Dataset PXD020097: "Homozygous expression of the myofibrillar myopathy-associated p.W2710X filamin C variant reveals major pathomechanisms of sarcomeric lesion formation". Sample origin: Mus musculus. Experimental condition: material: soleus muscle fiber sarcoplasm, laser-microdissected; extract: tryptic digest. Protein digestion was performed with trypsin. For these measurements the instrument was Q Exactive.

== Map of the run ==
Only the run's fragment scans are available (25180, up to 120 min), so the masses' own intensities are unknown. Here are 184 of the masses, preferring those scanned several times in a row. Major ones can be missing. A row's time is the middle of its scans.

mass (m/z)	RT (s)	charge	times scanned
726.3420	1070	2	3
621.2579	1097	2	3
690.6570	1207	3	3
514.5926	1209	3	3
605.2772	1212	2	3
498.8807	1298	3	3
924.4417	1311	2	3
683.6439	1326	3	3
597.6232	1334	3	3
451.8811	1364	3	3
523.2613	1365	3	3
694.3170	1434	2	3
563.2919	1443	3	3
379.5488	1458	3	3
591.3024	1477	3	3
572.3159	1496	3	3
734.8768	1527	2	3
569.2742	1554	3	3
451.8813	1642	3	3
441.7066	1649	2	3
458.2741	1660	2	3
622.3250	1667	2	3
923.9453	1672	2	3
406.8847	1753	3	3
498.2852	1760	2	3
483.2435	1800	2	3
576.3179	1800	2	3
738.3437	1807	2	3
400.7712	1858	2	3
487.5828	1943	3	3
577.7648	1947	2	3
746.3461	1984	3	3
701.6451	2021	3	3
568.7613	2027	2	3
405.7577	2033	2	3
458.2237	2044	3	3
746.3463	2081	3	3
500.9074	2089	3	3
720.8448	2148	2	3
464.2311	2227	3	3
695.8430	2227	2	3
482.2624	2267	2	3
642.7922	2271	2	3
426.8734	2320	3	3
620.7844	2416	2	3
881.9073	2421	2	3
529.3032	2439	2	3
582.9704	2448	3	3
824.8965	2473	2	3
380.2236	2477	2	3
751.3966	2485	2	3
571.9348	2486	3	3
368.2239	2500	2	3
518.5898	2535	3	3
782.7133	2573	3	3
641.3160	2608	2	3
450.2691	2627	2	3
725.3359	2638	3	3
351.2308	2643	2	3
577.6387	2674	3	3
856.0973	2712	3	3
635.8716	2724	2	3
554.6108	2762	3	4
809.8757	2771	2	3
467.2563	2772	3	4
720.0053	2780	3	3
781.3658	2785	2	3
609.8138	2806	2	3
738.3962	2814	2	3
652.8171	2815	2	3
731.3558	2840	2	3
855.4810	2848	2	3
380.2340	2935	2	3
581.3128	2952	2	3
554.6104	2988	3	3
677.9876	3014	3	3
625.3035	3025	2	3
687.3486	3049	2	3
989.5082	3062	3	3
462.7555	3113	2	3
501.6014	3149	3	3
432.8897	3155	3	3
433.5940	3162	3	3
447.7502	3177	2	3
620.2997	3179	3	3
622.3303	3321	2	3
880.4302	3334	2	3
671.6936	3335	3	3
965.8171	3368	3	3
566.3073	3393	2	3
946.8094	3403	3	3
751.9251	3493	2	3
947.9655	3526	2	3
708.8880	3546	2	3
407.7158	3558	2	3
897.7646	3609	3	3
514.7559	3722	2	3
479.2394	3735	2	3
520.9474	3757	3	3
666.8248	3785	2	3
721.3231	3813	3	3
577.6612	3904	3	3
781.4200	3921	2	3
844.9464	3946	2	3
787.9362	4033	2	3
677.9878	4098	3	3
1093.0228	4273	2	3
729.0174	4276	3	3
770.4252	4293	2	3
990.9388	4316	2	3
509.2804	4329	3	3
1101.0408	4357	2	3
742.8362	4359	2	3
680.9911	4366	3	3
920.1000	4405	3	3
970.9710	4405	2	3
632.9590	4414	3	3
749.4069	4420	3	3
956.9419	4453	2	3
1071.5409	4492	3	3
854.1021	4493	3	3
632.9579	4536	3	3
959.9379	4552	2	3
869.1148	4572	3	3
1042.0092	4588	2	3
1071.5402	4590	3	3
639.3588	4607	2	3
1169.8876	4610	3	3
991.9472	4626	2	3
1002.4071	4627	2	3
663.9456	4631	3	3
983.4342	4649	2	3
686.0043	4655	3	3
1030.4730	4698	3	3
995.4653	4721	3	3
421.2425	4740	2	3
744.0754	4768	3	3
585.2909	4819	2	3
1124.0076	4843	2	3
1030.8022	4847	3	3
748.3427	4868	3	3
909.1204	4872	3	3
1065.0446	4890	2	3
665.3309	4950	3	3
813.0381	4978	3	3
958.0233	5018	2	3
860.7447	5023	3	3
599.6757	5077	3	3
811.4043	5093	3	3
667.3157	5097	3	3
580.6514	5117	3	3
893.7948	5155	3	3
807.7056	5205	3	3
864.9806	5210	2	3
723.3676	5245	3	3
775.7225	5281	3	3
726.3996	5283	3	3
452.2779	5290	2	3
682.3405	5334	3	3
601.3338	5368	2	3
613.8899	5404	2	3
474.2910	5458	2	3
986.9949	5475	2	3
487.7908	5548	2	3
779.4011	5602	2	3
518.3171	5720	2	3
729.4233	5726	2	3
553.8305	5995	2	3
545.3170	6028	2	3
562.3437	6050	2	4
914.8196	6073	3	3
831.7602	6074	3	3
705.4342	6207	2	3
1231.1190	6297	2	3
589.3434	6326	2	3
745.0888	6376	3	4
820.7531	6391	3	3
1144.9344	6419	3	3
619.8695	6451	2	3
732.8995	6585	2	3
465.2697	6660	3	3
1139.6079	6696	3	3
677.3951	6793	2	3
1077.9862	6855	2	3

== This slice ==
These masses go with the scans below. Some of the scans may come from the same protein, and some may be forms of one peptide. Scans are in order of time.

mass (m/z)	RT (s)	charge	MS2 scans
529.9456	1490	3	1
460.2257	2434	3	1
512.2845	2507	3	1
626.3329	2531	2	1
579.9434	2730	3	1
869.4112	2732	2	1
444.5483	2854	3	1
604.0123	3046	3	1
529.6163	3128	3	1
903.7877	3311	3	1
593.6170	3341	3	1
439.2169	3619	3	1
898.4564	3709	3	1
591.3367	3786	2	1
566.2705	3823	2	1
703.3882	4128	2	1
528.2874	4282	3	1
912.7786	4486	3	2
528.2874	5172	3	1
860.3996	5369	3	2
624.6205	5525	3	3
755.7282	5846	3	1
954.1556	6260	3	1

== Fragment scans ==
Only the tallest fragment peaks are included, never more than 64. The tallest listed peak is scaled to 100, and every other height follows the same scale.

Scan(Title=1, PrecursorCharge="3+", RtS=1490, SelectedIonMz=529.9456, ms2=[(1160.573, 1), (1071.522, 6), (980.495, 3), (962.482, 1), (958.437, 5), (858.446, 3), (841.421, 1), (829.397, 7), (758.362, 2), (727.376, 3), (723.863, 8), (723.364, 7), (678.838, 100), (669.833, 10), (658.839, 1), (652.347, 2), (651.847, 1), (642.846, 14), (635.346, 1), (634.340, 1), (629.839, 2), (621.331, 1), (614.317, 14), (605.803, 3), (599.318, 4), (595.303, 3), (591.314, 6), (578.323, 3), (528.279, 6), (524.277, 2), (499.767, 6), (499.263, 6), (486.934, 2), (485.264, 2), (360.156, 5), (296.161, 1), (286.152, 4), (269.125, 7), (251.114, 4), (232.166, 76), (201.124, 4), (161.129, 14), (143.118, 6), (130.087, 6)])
Best candidate: no confident match

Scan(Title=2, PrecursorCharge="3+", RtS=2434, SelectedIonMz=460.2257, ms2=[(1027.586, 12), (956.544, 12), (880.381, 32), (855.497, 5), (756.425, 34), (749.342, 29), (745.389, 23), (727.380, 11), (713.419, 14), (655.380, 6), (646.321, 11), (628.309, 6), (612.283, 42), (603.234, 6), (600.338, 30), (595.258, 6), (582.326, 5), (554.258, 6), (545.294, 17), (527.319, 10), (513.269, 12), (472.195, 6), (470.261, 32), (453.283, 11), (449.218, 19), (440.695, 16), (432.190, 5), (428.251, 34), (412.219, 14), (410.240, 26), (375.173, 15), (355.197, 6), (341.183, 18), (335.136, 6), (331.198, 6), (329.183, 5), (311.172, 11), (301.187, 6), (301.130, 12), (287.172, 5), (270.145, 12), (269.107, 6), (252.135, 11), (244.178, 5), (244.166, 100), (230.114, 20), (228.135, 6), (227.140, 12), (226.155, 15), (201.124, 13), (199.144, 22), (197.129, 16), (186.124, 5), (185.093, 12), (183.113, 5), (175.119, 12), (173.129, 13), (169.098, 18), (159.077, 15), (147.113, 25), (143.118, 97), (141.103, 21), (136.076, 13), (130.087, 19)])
Best candidate: [Carbamidomethyl]-LTGAVMHYGNMK (0.70)
Marked peaks: y1 (147.113), y4 (449.218), y5 (612.283), y6 (749.342), y6^2 (375.173), y7 (880.381), y7^2 (440.695), y10^2 (554.258), b3 (329.183), y1-17 (130.087), y4-17 (432.190), y5-17 (595.258), b3-18 (311.172), a1 (143.118), a2 (244.166), a3 (301.187), int. TG (159.077), int. GAV (228.135), int. TGA (230.114), int. MH (269.107), int. HY (301.130), int. YGN (335.136), int. HYGN (472.195), Imm-Y (136.076)

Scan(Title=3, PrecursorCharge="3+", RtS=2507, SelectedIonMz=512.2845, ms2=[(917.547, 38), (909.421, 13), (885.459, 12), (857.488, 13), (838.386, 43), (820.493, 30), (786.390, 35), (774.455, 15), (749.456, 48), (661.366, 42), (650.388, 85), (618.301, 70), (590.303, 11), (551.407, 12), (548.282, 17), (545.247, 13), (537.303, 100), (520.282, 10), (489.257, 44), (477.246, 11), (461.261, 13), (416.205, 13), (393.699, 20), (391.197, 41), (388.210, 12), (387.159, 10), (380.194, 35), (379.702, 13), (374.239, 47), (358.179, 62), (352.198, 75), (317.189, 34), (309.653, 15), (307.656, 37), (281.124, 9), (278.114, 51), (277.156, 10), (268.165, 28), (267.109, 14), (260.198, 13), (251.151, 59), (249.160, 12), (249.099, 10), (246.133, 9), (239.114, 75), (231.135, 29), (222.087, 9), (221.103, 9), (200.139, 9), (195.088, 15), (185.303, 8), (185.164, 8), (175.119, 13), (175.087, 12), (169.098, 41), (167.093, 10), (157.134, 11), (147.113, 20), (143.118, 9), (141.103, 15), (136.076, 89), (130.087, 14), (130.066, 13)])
Best candidate: THLHEPAVLYNLK (0.99)
Marked peaks: y1 (147.113), y2 (260.198), y3 (374.239), y4 (537.303), y5 (650.388), y6 (749.456), y7 (820.493), y8 (917.547), b2 (239.114), b3 (352.198), b4 (489.257), b5 (618.301), b5^2 (309.653), b6^2 (358.179), b7 (786.390), b7^2 (393.699), b8 (885.459), y1-17 (130.087), y4-17 (520.282), b2-18 (221.103), a4 (461.261), a5 (590.303), int. PA-28 (141.103), int. PA (169.098), int. HE-18 (249.099), int. LY-28 (249.160), int. HL (251.151), int. HE (267.109), int. PAV (268.165), int. LY (277.156), int. YN (278.114), int. LHE (380.194), int. HLH (388.210), int. LYN (391.197), int. LHEP (477.246), Imm-Y (136.076)

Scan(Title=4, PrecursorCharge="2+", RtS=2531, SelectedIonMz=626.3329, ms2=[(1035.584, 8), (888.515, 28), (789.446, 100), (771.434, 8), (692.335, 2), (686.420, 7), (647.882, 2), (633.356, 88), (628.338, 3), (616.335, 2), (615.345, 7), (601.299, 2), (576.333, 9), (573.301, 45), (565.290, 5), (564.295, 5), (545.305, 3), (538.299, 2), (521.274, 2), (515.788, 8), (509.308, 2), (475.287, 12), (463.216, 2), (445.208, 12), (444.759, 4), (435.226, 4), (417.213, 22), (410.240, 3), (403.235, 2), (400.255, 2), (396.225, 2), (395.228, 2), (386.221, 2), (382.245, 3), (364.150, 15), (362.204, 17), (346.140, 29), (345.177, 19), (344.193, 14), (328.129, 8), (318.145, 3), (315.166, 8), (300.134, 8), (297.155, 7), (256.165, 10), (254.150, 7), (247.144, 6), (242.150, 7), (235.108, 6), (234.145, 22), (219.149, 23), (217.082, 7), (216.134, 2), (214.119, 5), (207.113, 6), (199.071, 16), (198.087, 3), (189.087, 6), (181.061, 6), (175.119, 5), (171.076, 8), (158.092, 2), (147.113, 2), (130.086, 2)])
Best candidate: ESFVK[Formyl]GTIQSK (0.90)
Marked peaks: y1 (147.113), y2 (234.145), y3 (362.204), y4 (475.287), y5 (576.333), y6 (633.356), y7 (789.446), y7^2 (395.228), y8 (888.515), y8^2 (444.759), y9 (1035.584), b2 (217.082), b3 (364.150), b4 (463.216), y1-17 (130.086), y2-18 (216.134), y3-18 (344.193), y3-17 (345.177), y6-18 (615.345), y6-17 (616.335), y7-18 (771.434), y7-18^2 (386.221), b2-18 (199.071), b3-18 (346.140), b4-18 (445.208), b5-18 (601.299), a2 (189.087), a4 (435.226), int. SF-28 (207.113), int. K[Formyl]G (214.119), int. FV-28 (219.149), int. SF (235.108), int. IQ (242.150), int. FV (247.144), int. VK[Formyl] (256.165), int. K[Formyl]GT-18 (297.155), int. K[Formyl]GT (315.166), int. FVK[Formyl] (403.235)

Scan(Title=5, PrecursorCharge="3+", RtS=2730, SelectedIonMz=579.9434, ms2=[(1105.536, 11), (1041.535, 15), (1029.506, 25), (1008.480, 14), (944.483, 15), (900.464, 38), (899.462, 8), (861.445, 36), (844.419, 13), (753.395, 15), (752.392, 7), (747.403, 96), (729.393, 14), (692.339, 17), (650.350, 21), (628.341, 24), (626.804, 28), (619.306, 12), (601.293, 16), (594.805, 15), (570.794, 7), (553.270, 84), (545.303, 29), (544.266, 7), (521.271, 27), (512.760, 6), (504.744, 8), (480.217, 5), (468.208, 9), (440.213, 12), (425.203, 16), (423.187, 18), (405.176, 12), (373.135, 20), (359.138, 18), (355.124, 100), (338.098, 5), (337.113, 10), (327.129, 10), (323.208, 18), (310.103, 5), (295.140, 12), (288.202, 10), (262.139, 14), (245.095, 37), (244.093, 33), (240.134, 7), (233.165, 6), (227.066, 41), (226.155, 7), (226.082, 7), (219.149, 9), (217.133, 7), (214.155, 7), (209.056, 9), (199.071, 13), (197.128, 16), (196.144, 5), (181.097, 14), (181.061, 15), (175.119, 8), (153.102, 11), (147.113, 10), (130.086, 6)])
Best candidate: EDQIFPM[Oxidation]NPPKYDK (0.99)
Marked peaks: y1 (147.113), y2 (262.139), y3 (425.203), y5 (650.350), y6 (747.403), y7 (861.445), y8 (1008.480), y8^2 (504.744), y9 (1105.536), y9^2 (553.270), y10^2 (626.804), b3 (373.135), y1-17 (130.086), y6-18 (729.393), y7-17 (844.419), y8-64 (944.483), y9-64 (1041.535), y9-64^2 (521.271), y9-18^2 (544.266), y10-64^2 (594.805), b2-18 (227.066), b3-18 (355.124), b4-18 (468.208), int. PK (226.155), int. DQ (244.093), int. PM[Oxidation] (245.095), int. PPK (323.208), int. PM[Oxidation]N (359.138), int. PPKYD (601.293)

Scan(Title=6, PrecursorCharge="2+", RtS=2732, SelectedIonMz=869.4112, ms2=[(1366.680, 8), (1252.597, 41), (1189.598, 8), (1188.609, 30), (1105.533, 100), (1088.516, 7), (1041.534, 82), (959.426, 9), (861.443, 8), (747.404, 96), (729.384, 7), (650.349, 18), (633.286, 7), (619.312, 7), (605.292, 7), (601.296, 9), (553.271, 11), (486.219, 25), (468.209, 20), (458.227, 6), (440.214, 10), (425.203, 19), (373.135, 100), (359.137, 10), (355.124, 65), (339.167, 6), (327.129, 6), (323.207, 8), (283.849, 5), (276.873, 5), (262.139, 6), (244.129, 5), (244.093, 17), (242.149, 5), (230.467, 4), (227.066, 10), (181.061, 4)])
Same neutral mass as scan 5, in a different charge state and at about the same time. Shared peaks include scan 5's b3, y2, y3, y5, y6, y7, y9 and y9^2.
Best candidate: EDQIFPM[Oxidation]NPPKYDK (0.99)
Marked peaks: y2 (262.139), y3 (425.203), y5 (650.349), y6 (747.404), y7 (861.443), y9 (1105.533), y9^2 (553.271), y10 (1252.597), b3 (373.135), b4 (486.219), b5 (633.286), y2-18 (244.129), y9-64 (1041.534), y9-17 (1088.516), y10-64 (1188.609), b2-18 (227.066), b3-18 (355.124), b4-18 (468.209), a4 (458.227), a5 (605.292), int. QI (242.149), int. DQ (244.093), int. PPK (323.207), int. PM[Oxidation]N (359.137), int. PPKYD (601.296)

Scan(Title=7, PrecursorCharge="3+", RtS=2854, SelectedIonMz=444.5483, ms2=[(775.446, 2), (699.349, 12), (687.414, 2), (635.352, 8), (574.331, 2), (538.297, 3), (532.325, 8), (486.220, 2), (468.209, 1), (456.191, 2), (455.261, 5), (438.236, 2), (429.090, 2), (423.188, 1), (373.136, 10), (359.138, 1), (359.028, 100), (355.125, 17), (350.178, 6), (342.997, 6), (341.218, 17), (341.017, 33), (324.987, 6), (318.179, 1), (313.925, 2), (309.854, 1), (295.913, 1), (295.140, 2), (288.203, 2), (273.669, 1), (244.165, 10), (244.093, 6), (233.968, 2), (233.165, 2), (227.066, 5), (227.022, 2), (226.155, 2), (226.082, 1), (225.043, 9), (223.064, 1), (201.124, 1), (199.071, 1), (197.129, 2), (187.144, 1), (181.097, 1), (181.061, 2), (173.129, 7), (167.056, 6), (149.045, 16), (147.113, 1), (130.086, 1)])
Relative to scan 6, the neutral mass is about 406.18 Da lighter. Shared peaks include scan 6's b3 and b4. Shifted by that mass, divided by the ion's charge: that scan's y5 to 244.165 (y2 here), y6 to 341.218 (y3 here), y7 to 455.261 (y4 here), y9 to 699.349 (y6 here), y9^2 to 350.178 (y6^2 here).
Best candidate: EDQIFPM[Oxidation]NPPK (0.99)
Marked peaks: y1 (147.113), y2 (244.165), y3 (341.218), y4 (455.261), y6 (699.349), y6^2 (350.178), b3 (373.136), b4 (486.220), y1-17 (130.086), y2-18 (226.155), y4-17 (438.236), y5-64 (538.297), y6-64 (635.352), y6-64^2 (318.179), b2-18 (227.066), b3-18 (355.125), b4-18 (468.209), int. PM[Oxidation]N (359.138), int. PM[Oxidation]NP (456.191)

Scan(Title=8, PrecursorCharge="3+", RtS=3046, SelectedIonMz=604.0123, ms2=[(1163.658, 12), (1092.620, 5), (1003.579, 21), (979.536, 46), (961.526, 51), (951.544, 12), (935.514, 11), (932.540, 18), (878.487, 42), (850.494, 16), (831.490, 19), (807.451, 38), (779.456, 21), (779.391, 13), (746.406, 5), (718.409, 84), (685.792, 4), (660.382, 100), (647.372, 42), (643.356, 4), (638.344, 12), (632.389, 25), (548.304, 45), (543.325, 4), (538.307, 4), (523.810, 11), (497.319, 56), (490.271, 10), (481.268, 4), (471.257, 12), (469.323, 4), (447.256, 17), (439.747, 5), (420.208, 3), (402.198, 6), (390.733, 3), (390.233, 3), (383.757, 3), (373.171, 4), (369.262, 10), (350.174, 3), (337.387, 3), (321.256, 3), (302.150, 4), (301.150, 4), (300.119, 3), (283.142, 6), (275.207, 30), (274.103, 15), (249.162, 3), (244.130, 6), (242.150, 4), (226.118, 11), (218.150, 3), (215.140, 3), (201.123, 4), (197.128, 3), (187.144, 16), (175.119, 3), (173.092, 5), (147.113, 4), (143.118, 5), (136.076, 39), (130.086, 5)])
Best candidate: RVIQYFATIAVTGDKK (0.99)
Marked peaks: y1 (147.113), y2 (275.207), y3 (390.233), y4 (447.256), y5 (548.304), y6 (647.372), y7 (718.409), y8 (831.490), y9 (932.540), y10 (1003.579), b3 (369.262), b4 (497.319), b4^2 (249.162), b5 (660.382), b6 (807.451), b7 (878.487), b7^2 (439.747), b8 (979.536), b8^2 (490.271), b9 (1092.620), b10 (1163.658), y1-17 (130.086), b5-17 (643.356), b8-18 (961.526), b8-18^2 (481.268), a4 (469.323), a5 (632.389), a6 (779.456), a7 (850.494), a8 (951.544), int. AT (173.092), int. TI-28 (187.144), int. TI-18 (197.128), int. VT (201.123), int. TI (215.140), int. IQ (242.150), int. DK (244.130), int. TGD (274.103), int. GDK (301.150), int. VTGD (373.171), int. TGDK (402.198), Imm-Y (136.076)

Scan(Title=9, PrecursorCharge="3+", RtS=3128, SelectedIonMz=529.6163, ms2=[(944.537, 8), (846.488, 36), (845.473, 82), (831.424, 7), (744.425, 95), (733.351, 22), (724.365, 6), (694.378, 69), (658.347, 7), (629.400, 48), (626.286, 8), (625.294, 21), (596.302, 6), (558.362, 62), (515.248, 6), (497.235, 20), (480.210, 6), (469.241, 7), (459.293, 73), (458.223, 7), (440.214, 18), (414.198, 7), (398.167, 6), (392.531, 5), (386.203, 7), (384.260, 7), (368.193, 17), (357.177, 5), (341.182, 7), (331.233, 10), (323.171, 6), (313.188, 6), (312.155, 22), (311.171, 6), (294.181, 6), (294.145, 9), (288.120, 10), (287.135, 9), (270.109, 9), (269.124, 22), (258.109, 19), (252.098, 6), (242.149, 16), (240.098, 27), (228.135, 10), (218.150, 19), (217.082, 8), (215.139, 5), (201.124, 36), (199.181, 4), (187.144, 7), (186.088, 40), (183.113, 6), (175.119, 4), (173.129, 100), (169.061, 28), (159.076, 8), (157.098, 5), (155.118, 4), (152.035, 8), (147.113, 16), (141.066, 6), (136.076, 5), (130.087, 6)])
Best candidate: GQTVEQVTN[Deamidated]AVGALAK (0.99)
Marked peaks: y1 (147.113), y2 (218.150), y3 (331.233), y5 (459.293), y6 (558.362), y7 (629.400), y8 (744.425), y9 (845.473), y10 (944.537), b2 (186.088), b3 (287.135), b4 (386.203), b5 (515.248), y1-17 (130.087), y2-17 (201.124), y4-18 (384.260), b2-17 (169.061), b3-18 (269.124), b3-17 (270.109), b4-18 (368.193), b5-18 (497.235), b6-18 (625.294), b7-18 (724.365), int. VG (157.098), int. TN[Deamidated] (217.082), int. QV (228.135), int. EQ-18 (240.098), int. GAL (242.149), int. EQ (258.109), int. TN[Deamidated]A (288.120), int. GALA (313.188), int. VEQ (357.177), int. QTVE (458.223)

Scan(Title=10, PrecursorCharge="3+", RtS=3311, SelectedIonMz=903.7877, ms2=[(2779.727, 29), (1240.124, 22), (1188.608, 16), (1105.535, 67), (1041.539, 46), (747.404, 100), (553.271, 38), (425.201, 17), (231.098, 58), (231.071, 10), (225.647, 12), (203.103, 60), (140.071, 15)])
Compared with scan 5, this peptide measures about 971.53 Da heavier. The peaks in common include scan 5's y3, y6, y9 and y9^2.
Best candidate: TEAGATLTVKEDQIFPM[Oxidation]NPPKYDK (0.60)
Marked peaks: y3 (425.201), y6 (747.404), y9 (1105.535), y9^2 (553.271), y22^2 (1240.124), b2 (231.098), y9-64 (1041.539), y10-64 (1188.608), a2 (203.103)

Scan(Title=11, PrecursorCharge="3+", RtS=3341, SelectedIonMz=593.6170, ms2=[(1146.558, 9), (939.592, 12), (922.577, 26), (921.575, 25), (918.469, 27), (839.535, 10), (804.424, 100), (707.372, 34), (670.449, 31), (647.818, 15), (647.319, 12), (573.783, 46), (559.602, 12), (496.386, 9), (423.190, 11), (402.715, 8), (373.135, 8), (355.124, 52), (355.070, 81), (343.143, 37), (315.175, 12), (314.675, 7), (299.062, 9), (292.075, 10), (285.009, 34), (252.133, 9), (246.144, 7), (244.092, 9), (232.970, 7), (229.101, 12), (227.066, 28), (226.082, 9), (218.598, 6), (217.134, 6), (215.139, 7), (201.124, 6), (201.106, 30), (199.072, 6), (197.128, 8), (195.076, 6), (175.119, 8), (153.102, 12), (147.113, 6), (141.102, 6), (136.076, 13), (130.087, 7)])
Best candidate: EDQIFPMNPPK[Carbamidomethyl]YDK (0.45) / EDQIFPMNPPKYD[Carbamidomethyl]K (0.30)
Positional isomers that this scan does not fully resolve.
Marked peaks (top candidate): y1 (147.113), y5 (707.372), y6 (804.424), y6^2 (402.715), y7 (918.469), y9 (1146.558), y9^2 (573.783), y10^2 (647.319), b3 (373.135), y1-17 (130.087), b2-18 (227.066), b3-18 (355.124), int. PM-28 (201.106), int. PM (229.101), int. DQ (244.092), int. PMN (343.143), Imm-Y (136.076), y10^2 iso1 (647.818)

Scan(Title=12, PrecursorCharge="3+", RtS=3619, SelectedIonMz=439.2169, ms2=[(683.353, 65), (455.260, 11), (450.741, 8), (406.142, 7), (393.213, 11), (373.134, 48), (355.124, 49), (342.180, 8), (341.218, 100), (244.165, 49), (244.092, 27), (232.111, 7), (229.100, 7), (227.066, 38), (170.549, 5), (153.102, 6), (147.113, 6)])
Against scan 7, the neutral mass is about 15.99 Da lighter. Shared peaks include that scan's b3, y1, y2, y3 and y4. Shifted by that mass, divided by the ion's charge: that scan's y6 to 683.353, y6^2 to 342.180.
Best candidate: EDQIFPMNPPK (0.99)
Marked peaks: y1 (147.113), y2 (244.165), y3 (341.218), y4 (455.260), y6 (683.353), y6^2 (342.180), b3 (373.134), b2-18 (227.066), b3-18 (355.124), int. PM (229.100), int. DQ (244.092)

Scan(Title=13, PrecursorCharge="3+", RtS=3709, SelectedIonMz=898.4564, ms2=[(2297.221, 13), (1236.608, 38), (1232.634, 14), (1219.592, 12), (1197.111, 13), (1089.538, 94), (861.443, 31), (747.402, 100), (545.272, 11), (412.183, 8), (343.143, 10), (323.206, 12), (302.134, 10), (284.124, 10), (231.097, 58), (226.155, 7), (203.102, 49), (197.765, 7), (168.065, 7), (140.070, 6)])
Best candidate: TEAGATLTVKEDQIFPMNPPKYDK (0.90)
Marked peaks: y6 (747.402), y7 (861.443), y9 (1089.538), y9^2 (545.272), y10 (1236.608), b2 (231.097), b3 (302.134), b3-18 (284.124), b5-18 (412.183), a2 (203.102), int. PK (226.155), int. PPK (323.206), int. PMN (343.143)

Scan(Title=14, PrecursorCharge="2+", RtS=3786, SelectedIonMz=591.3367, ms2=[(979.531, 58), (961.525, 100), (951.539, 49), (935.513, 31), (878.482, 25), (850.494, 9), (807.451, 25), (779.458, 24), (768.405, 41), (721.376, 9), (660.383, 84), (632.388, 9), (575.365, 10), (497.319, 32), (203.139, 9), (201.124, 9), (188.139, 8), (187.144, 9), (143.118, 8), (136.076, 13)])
Relative to scan 8, this peptide measures about 628.36 Da lighter. Shared peaks include that scan's b4, b5, b6, b7 and b8. Moved by the same mass: scan 8's y8 to 203.139 (y2 here).
Best candidate: RVIQYFATIA (0.99)
Marked peaks: y2 (203.139), b4 (497.319), b5 (660.383), b6 (807.451), b7 (878.482), b8 (979.531), b8-18 (961.525), a5 (632.388), a6 (779.458), a7 (850.494), a8 (951.539), Imm-Y (136.076)

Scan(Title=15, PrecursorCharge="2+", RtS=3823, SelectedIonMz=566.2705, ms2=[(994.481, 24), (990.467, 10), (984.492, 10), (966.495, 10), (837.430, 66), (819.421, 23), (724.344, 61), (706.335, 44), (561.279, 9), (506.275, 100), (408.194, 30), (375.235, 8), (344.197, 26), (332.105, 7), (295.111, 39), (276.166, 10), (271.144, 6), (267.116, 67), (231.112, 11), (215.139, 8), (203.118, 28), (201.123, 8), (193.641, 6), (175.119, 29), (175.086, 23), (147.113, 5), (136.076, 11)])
Best candidate: M[Oxidation]FLW[Dioxidation]MVTR (0.90)
Marked peaks: y1 (175.119), y2 (276.166), y3 (375.235), y4 (506.275), y5 (724.344), y6 (837.430), y7 (984.492), b2 (295.111), b3 (408.194), y5-18 (706.335), y6-18 (819.421), b2-64 (231.112), b3-64 (344.197), a2 (267.116), int. VT (201.123)

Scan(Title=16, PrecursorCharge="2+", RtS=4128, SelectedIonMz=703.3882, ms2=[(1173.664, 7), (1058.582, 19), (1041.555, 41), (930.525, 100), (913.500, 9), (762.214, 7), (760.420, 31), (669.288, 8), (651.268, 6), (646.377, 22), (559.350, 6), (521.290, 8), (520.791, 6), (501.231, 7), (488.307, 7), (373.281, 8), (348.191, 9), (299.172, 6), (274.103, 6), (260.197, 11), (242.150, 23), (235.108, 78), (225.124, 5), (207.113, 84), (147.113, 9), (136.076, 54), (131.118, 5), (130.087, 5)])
Best candidate: AYLQGLNSADLLK (0.99)
Marked peaks: y1 (147.113), y2 (260.197), y3 (373.281), y4 (488.307), y5 (559.350), y6 (646.377), y7 (760.420), y9 (930.525), y10 (1058.582), b2 (235.108), b3 (348.191), y1-17 (130.087), y9-17 (913.500), y10-17 (1041.555), y10-18^2 (520.791), a2 (207.113), int. LQ (242.150), int. SAD (274.103), int. LQG (299.172), Imm-Y (136.076), y10-18^2 iso1 (521.290)

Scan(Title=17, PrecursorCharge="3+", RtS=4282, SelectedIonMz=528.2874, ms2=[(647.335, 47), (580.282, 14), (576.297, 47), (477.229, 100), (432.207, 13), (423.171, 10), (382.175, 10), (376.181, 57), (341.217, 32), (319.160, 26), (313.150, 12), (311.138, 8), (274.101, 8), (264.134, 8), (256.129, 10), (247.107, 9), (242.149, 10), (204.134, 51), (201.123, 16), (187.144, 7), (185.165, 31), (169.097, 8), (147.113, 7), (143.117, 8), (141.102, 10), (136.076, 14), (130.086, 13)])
Best candidate: VIQYFATIAVTGD[Carbamidomethyl]K (0.70) / VIQYFATIAVTGDK[Carbamidomethyl] (0.05)
Positional isomers that this scan does not fully resolve.
Marked peaks (top candidate): y1 (147.113), y2 (319.160), y3 (376.181), y4 (477.229), y5 (576.297), y6 (647.335), b3 (341.217), y1-17 (130.086), a2 (185.165), int. VT (201.123), int. IQ (242.149), int. YF (311.138), int. YFA (382.175), Imm-Y (136.076)

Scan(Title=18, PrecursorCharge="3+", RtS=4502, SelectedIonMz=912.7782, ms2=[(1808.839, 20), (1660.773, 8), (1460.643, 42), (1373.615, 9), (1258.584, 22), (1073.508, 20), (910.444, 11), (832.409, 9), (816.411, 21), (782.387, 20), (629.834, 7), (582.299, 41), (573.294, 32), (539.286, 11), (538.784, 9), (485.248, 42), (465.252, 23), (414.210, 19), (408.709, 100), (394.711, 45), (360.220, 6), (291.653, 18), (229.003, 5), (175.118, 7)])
Best candidate: RQEAPPHIFSISDNAYQFMLTDR (0.99)
Marked peaks: y1 (175.118), y6 (782.387), y7 (910.444), y8 (1073.508), y10 (1258.584), y11 (1373.615), y12 (1460.643), y14 (1660.773), b3 (414.210), b4 (485.248), b5 (582.299), b5^2 (291.653), b7 (816.411), b7^2 (408.709), b8^2 (465.252), b9^2 (538.784), b15^2 (832.409), b10-18^2 (573.294), b11-18^2 (629.834), b9^2 iso1 (539.286)

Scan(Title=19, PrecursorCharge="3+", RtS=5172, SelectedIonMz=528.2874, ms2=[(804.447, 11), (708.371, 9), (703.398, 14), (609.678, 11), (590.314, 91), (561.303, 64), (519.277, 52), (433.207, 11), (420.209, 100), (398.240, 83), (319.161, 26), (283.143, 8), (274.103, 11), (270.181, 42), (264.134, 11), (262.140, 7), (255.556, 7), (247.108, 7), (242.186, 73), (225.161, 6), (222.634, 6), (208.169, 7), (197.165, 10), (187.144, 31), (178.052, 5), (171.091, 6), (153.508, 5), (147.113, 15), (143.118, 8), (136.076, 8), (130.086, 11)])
Best candidate: [Carbamidomethyl]-VIQYFATIAVTGDK (0.75)
Marked peaks: y1 (147.113), y2 (262.140), y3 (319.161), y4 (420.209), y5 (519.277), y6 (590.314), y7 (703.398), y8 (804.447), b2 (270.181), b3 (398.240), b4 (561.303), b5 (708.371), y1-17 (130.086), a2 (242.186), int. TGD (274.103), Imm-Y (136.076)

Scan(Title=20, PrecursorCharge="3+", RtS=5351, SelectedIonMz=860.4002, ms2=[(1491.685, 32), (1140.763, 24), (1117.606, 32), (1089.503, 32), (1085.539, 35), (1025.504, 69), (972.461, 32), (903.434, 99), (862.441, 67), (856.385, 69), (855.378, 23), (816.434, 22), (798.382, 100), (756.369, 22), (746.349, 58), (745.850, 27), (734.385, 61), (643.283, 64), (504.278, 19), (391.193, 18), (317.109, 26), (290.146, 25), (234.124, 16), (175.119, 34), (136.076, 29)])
Best candidate: [Gln->pyro-Glu]-QEAPPHIFSISDNAYQFM[Oxidation]LTDR (0.90)
Marked peaks: y1 (175.119), y2 (290.146), y3 (391.193), y4 (504.278), y6 (798.382), y8 (1089.503), b6 (643.283), b7 (756.369), b8 (903.434), b14^2 (745.850), y6-64 (734.385), y7-64 (862.441), y8-64 (1025.504), b9-18 (972.461), b10-18 (1085.539), int. SDN (317.109), Imm-Y (136.076)

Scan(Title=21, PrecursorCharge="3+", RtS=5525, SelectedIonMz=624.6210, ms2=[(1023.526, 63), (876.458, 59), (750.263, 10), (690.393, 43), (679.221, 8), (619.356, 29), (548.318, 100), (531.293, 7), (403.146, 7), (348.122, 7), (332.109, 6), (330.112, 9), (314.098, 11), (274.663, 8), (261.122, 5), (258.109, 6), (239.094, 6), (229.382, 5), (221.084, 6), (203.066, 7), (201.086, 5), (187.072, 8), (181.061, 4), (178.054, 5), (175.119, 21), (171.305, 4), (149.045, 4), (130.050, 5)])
Best candidate: [Acetyl]-SSDAEM[Oxidation]AVFGEAAPYLR (0.99)
Marked peaks: y1 (175.119), y4 (548.318), y4^2 (274.663), y5 (619.356), y6 (690.393), y8 (876.458), y9 (1023.526), b1 (130.050), b3 (332.109), b4 (403.146), b6 (679.221), b7 (750.263), y4-17 (531.293), b3-18 (314.098), int. DA (187.072), int. AE (201.086), int. SD (203.066), int. GEA (258.109), int. PY (261.122), int. AEM[Oxidation]-18 (330.112), int. AEM[Oxidation] (348.122)

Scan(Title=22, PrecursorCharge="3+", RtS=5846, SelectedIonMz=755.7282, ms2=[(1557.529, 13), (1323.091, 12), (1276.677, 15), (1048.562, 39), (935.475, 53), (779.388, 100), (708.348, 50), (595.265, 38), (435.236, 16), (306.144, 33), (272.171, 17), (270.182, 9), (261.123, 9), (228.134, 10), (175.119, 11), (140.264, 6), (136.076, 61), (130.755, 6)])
Best candidate: AAYLQGLNSADLLK[Formyl]ALC[Carbamidomethyl]YPR (0.90)
Marked peaks: y1 (175.119), y2 (272.171), y3 (435.236), y4 (595.265), y5 (708.348), y6 (779.388), y7 (935.475), y8 (1048.562), y10 (1276.677), b3 (306.144), int. LN (228.134), int. YP (261.123), int. LK[Formyl] (270.182), Imm-Y (136.076)

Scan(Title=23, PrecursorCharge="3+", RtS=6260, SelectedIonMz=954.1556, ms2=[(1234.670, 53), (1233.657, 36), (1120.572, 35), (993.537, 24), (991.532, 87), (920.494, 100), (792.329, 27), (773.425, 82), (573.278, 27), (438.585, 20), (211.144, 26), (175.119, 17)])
Best candidate: M[Oxidation]QGTLEDQIISANPLLEAFGNAK[Formyl]TVR (0.35)
Marked peaks: y1 (175.119), y7 (773.425), y8 (920.494), y9 (991.532), y10 (1120.572), y11 (1233.657), int. PL (211.144), y11 iso1 (1234.670)

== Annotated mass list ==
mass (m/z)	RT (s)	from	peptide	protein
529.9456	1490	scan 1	unknown	-
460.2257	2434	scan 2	[Carbamidomethyl]-LTGAVMHYGNMK (uncertain)	Myh2 (or a close relative), if the peptide is right
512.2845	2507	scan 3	THLHEPAVLYNLK	Myh2 (or a close relative)
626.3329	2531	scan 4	ESFVK[Formyl]GTIQSK	Myh2
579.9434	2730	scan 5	EDQIFPM[Oxidation]NPPKYDK	Myh2
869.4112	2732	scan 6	EDQIFPM[Oxidation]NPPKYDK	Myh2
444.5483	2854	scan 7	EDQIFPM[Oxidation]NPPK	Myh2
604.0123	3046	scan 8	RVIQYFATIAVTGDKK	Myh2 (or a close relative)
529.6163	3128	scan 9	GQTVEQVTN[Deamidated]AVGALAK	Myh2
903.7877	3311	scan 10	TEAGATLTVKEDQIFPM[Oxidation]NPPKYDK (uncertain)	Myh2, if the peptide is right
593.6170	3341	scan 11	EDQIFPMNPPK[Carbamidomethyl]YDK (only a guess)	Myh2, if the peptide is right
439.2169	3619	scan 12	EDQIFPMNPPK	Myh2
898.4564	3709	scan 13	TEAGATLTVKEDQIFPMNPPKYDK	Myh2
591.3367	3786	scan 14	RVIQYFATIA	Myh2 (or a close relative)
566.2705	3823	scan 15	M[Oxidation]FLW[Dioxidation]MVTR	Myh2 (or a close relative)
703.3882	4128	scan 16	AYLQGLNSADLLK	Myh2
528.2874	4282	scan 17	VIQYFATIAVTGD[Carbamidomethyl]K (uncertain)	Myh2 (or a close relative), if the peptide is right
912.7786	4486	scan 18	RQEAPPHIFSISDNAYQFMLTDR	Myh2 (or a close relative)
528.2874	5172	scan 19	[Carbamidomethyl]-VIQYFATIAVTGDK (uncertain)	Myh2 (or a close relative), if the peptide is right
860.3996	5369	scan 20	[Gln->pyro-Glu]-QEAPPHIFSISDNAYQFM[Oxidation]LTDR	Myh2 (or a close relative)
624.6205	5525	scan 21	[Acetyl]-SSDAEM[Oxidation]AVFGEAAPYLR	Myh2 (or a close relative)
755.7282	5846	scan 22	AAYLQGLNSADLLK[Formyl]ALC[Carbamidomethyl]YPR	Myh2
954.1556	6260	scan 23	M[Oxidation]QGTLEDQIISANPLLEAFGNAK[Formyl]TVR (only a guess)	Myh2 (or a close relative), if the peptide is right

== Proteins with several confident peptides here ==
- Scans 3, 4, 5, 6, 7, 8, 9, 12, 13, 14, 15, 16, 18, 20, 21 and 22: 14 peptides of Myosin-2 (Myh2, G3UW82). These scans cover residues 2-18, 45-55, 64-87, 95-107, 148-170, 191-206, 387-406, 417-432 and 438-445 of its 1942 residues. 7 of the peptides could also come from a close relative. Scans 2, 10, 11, 17, 19 and 23 may belong here too.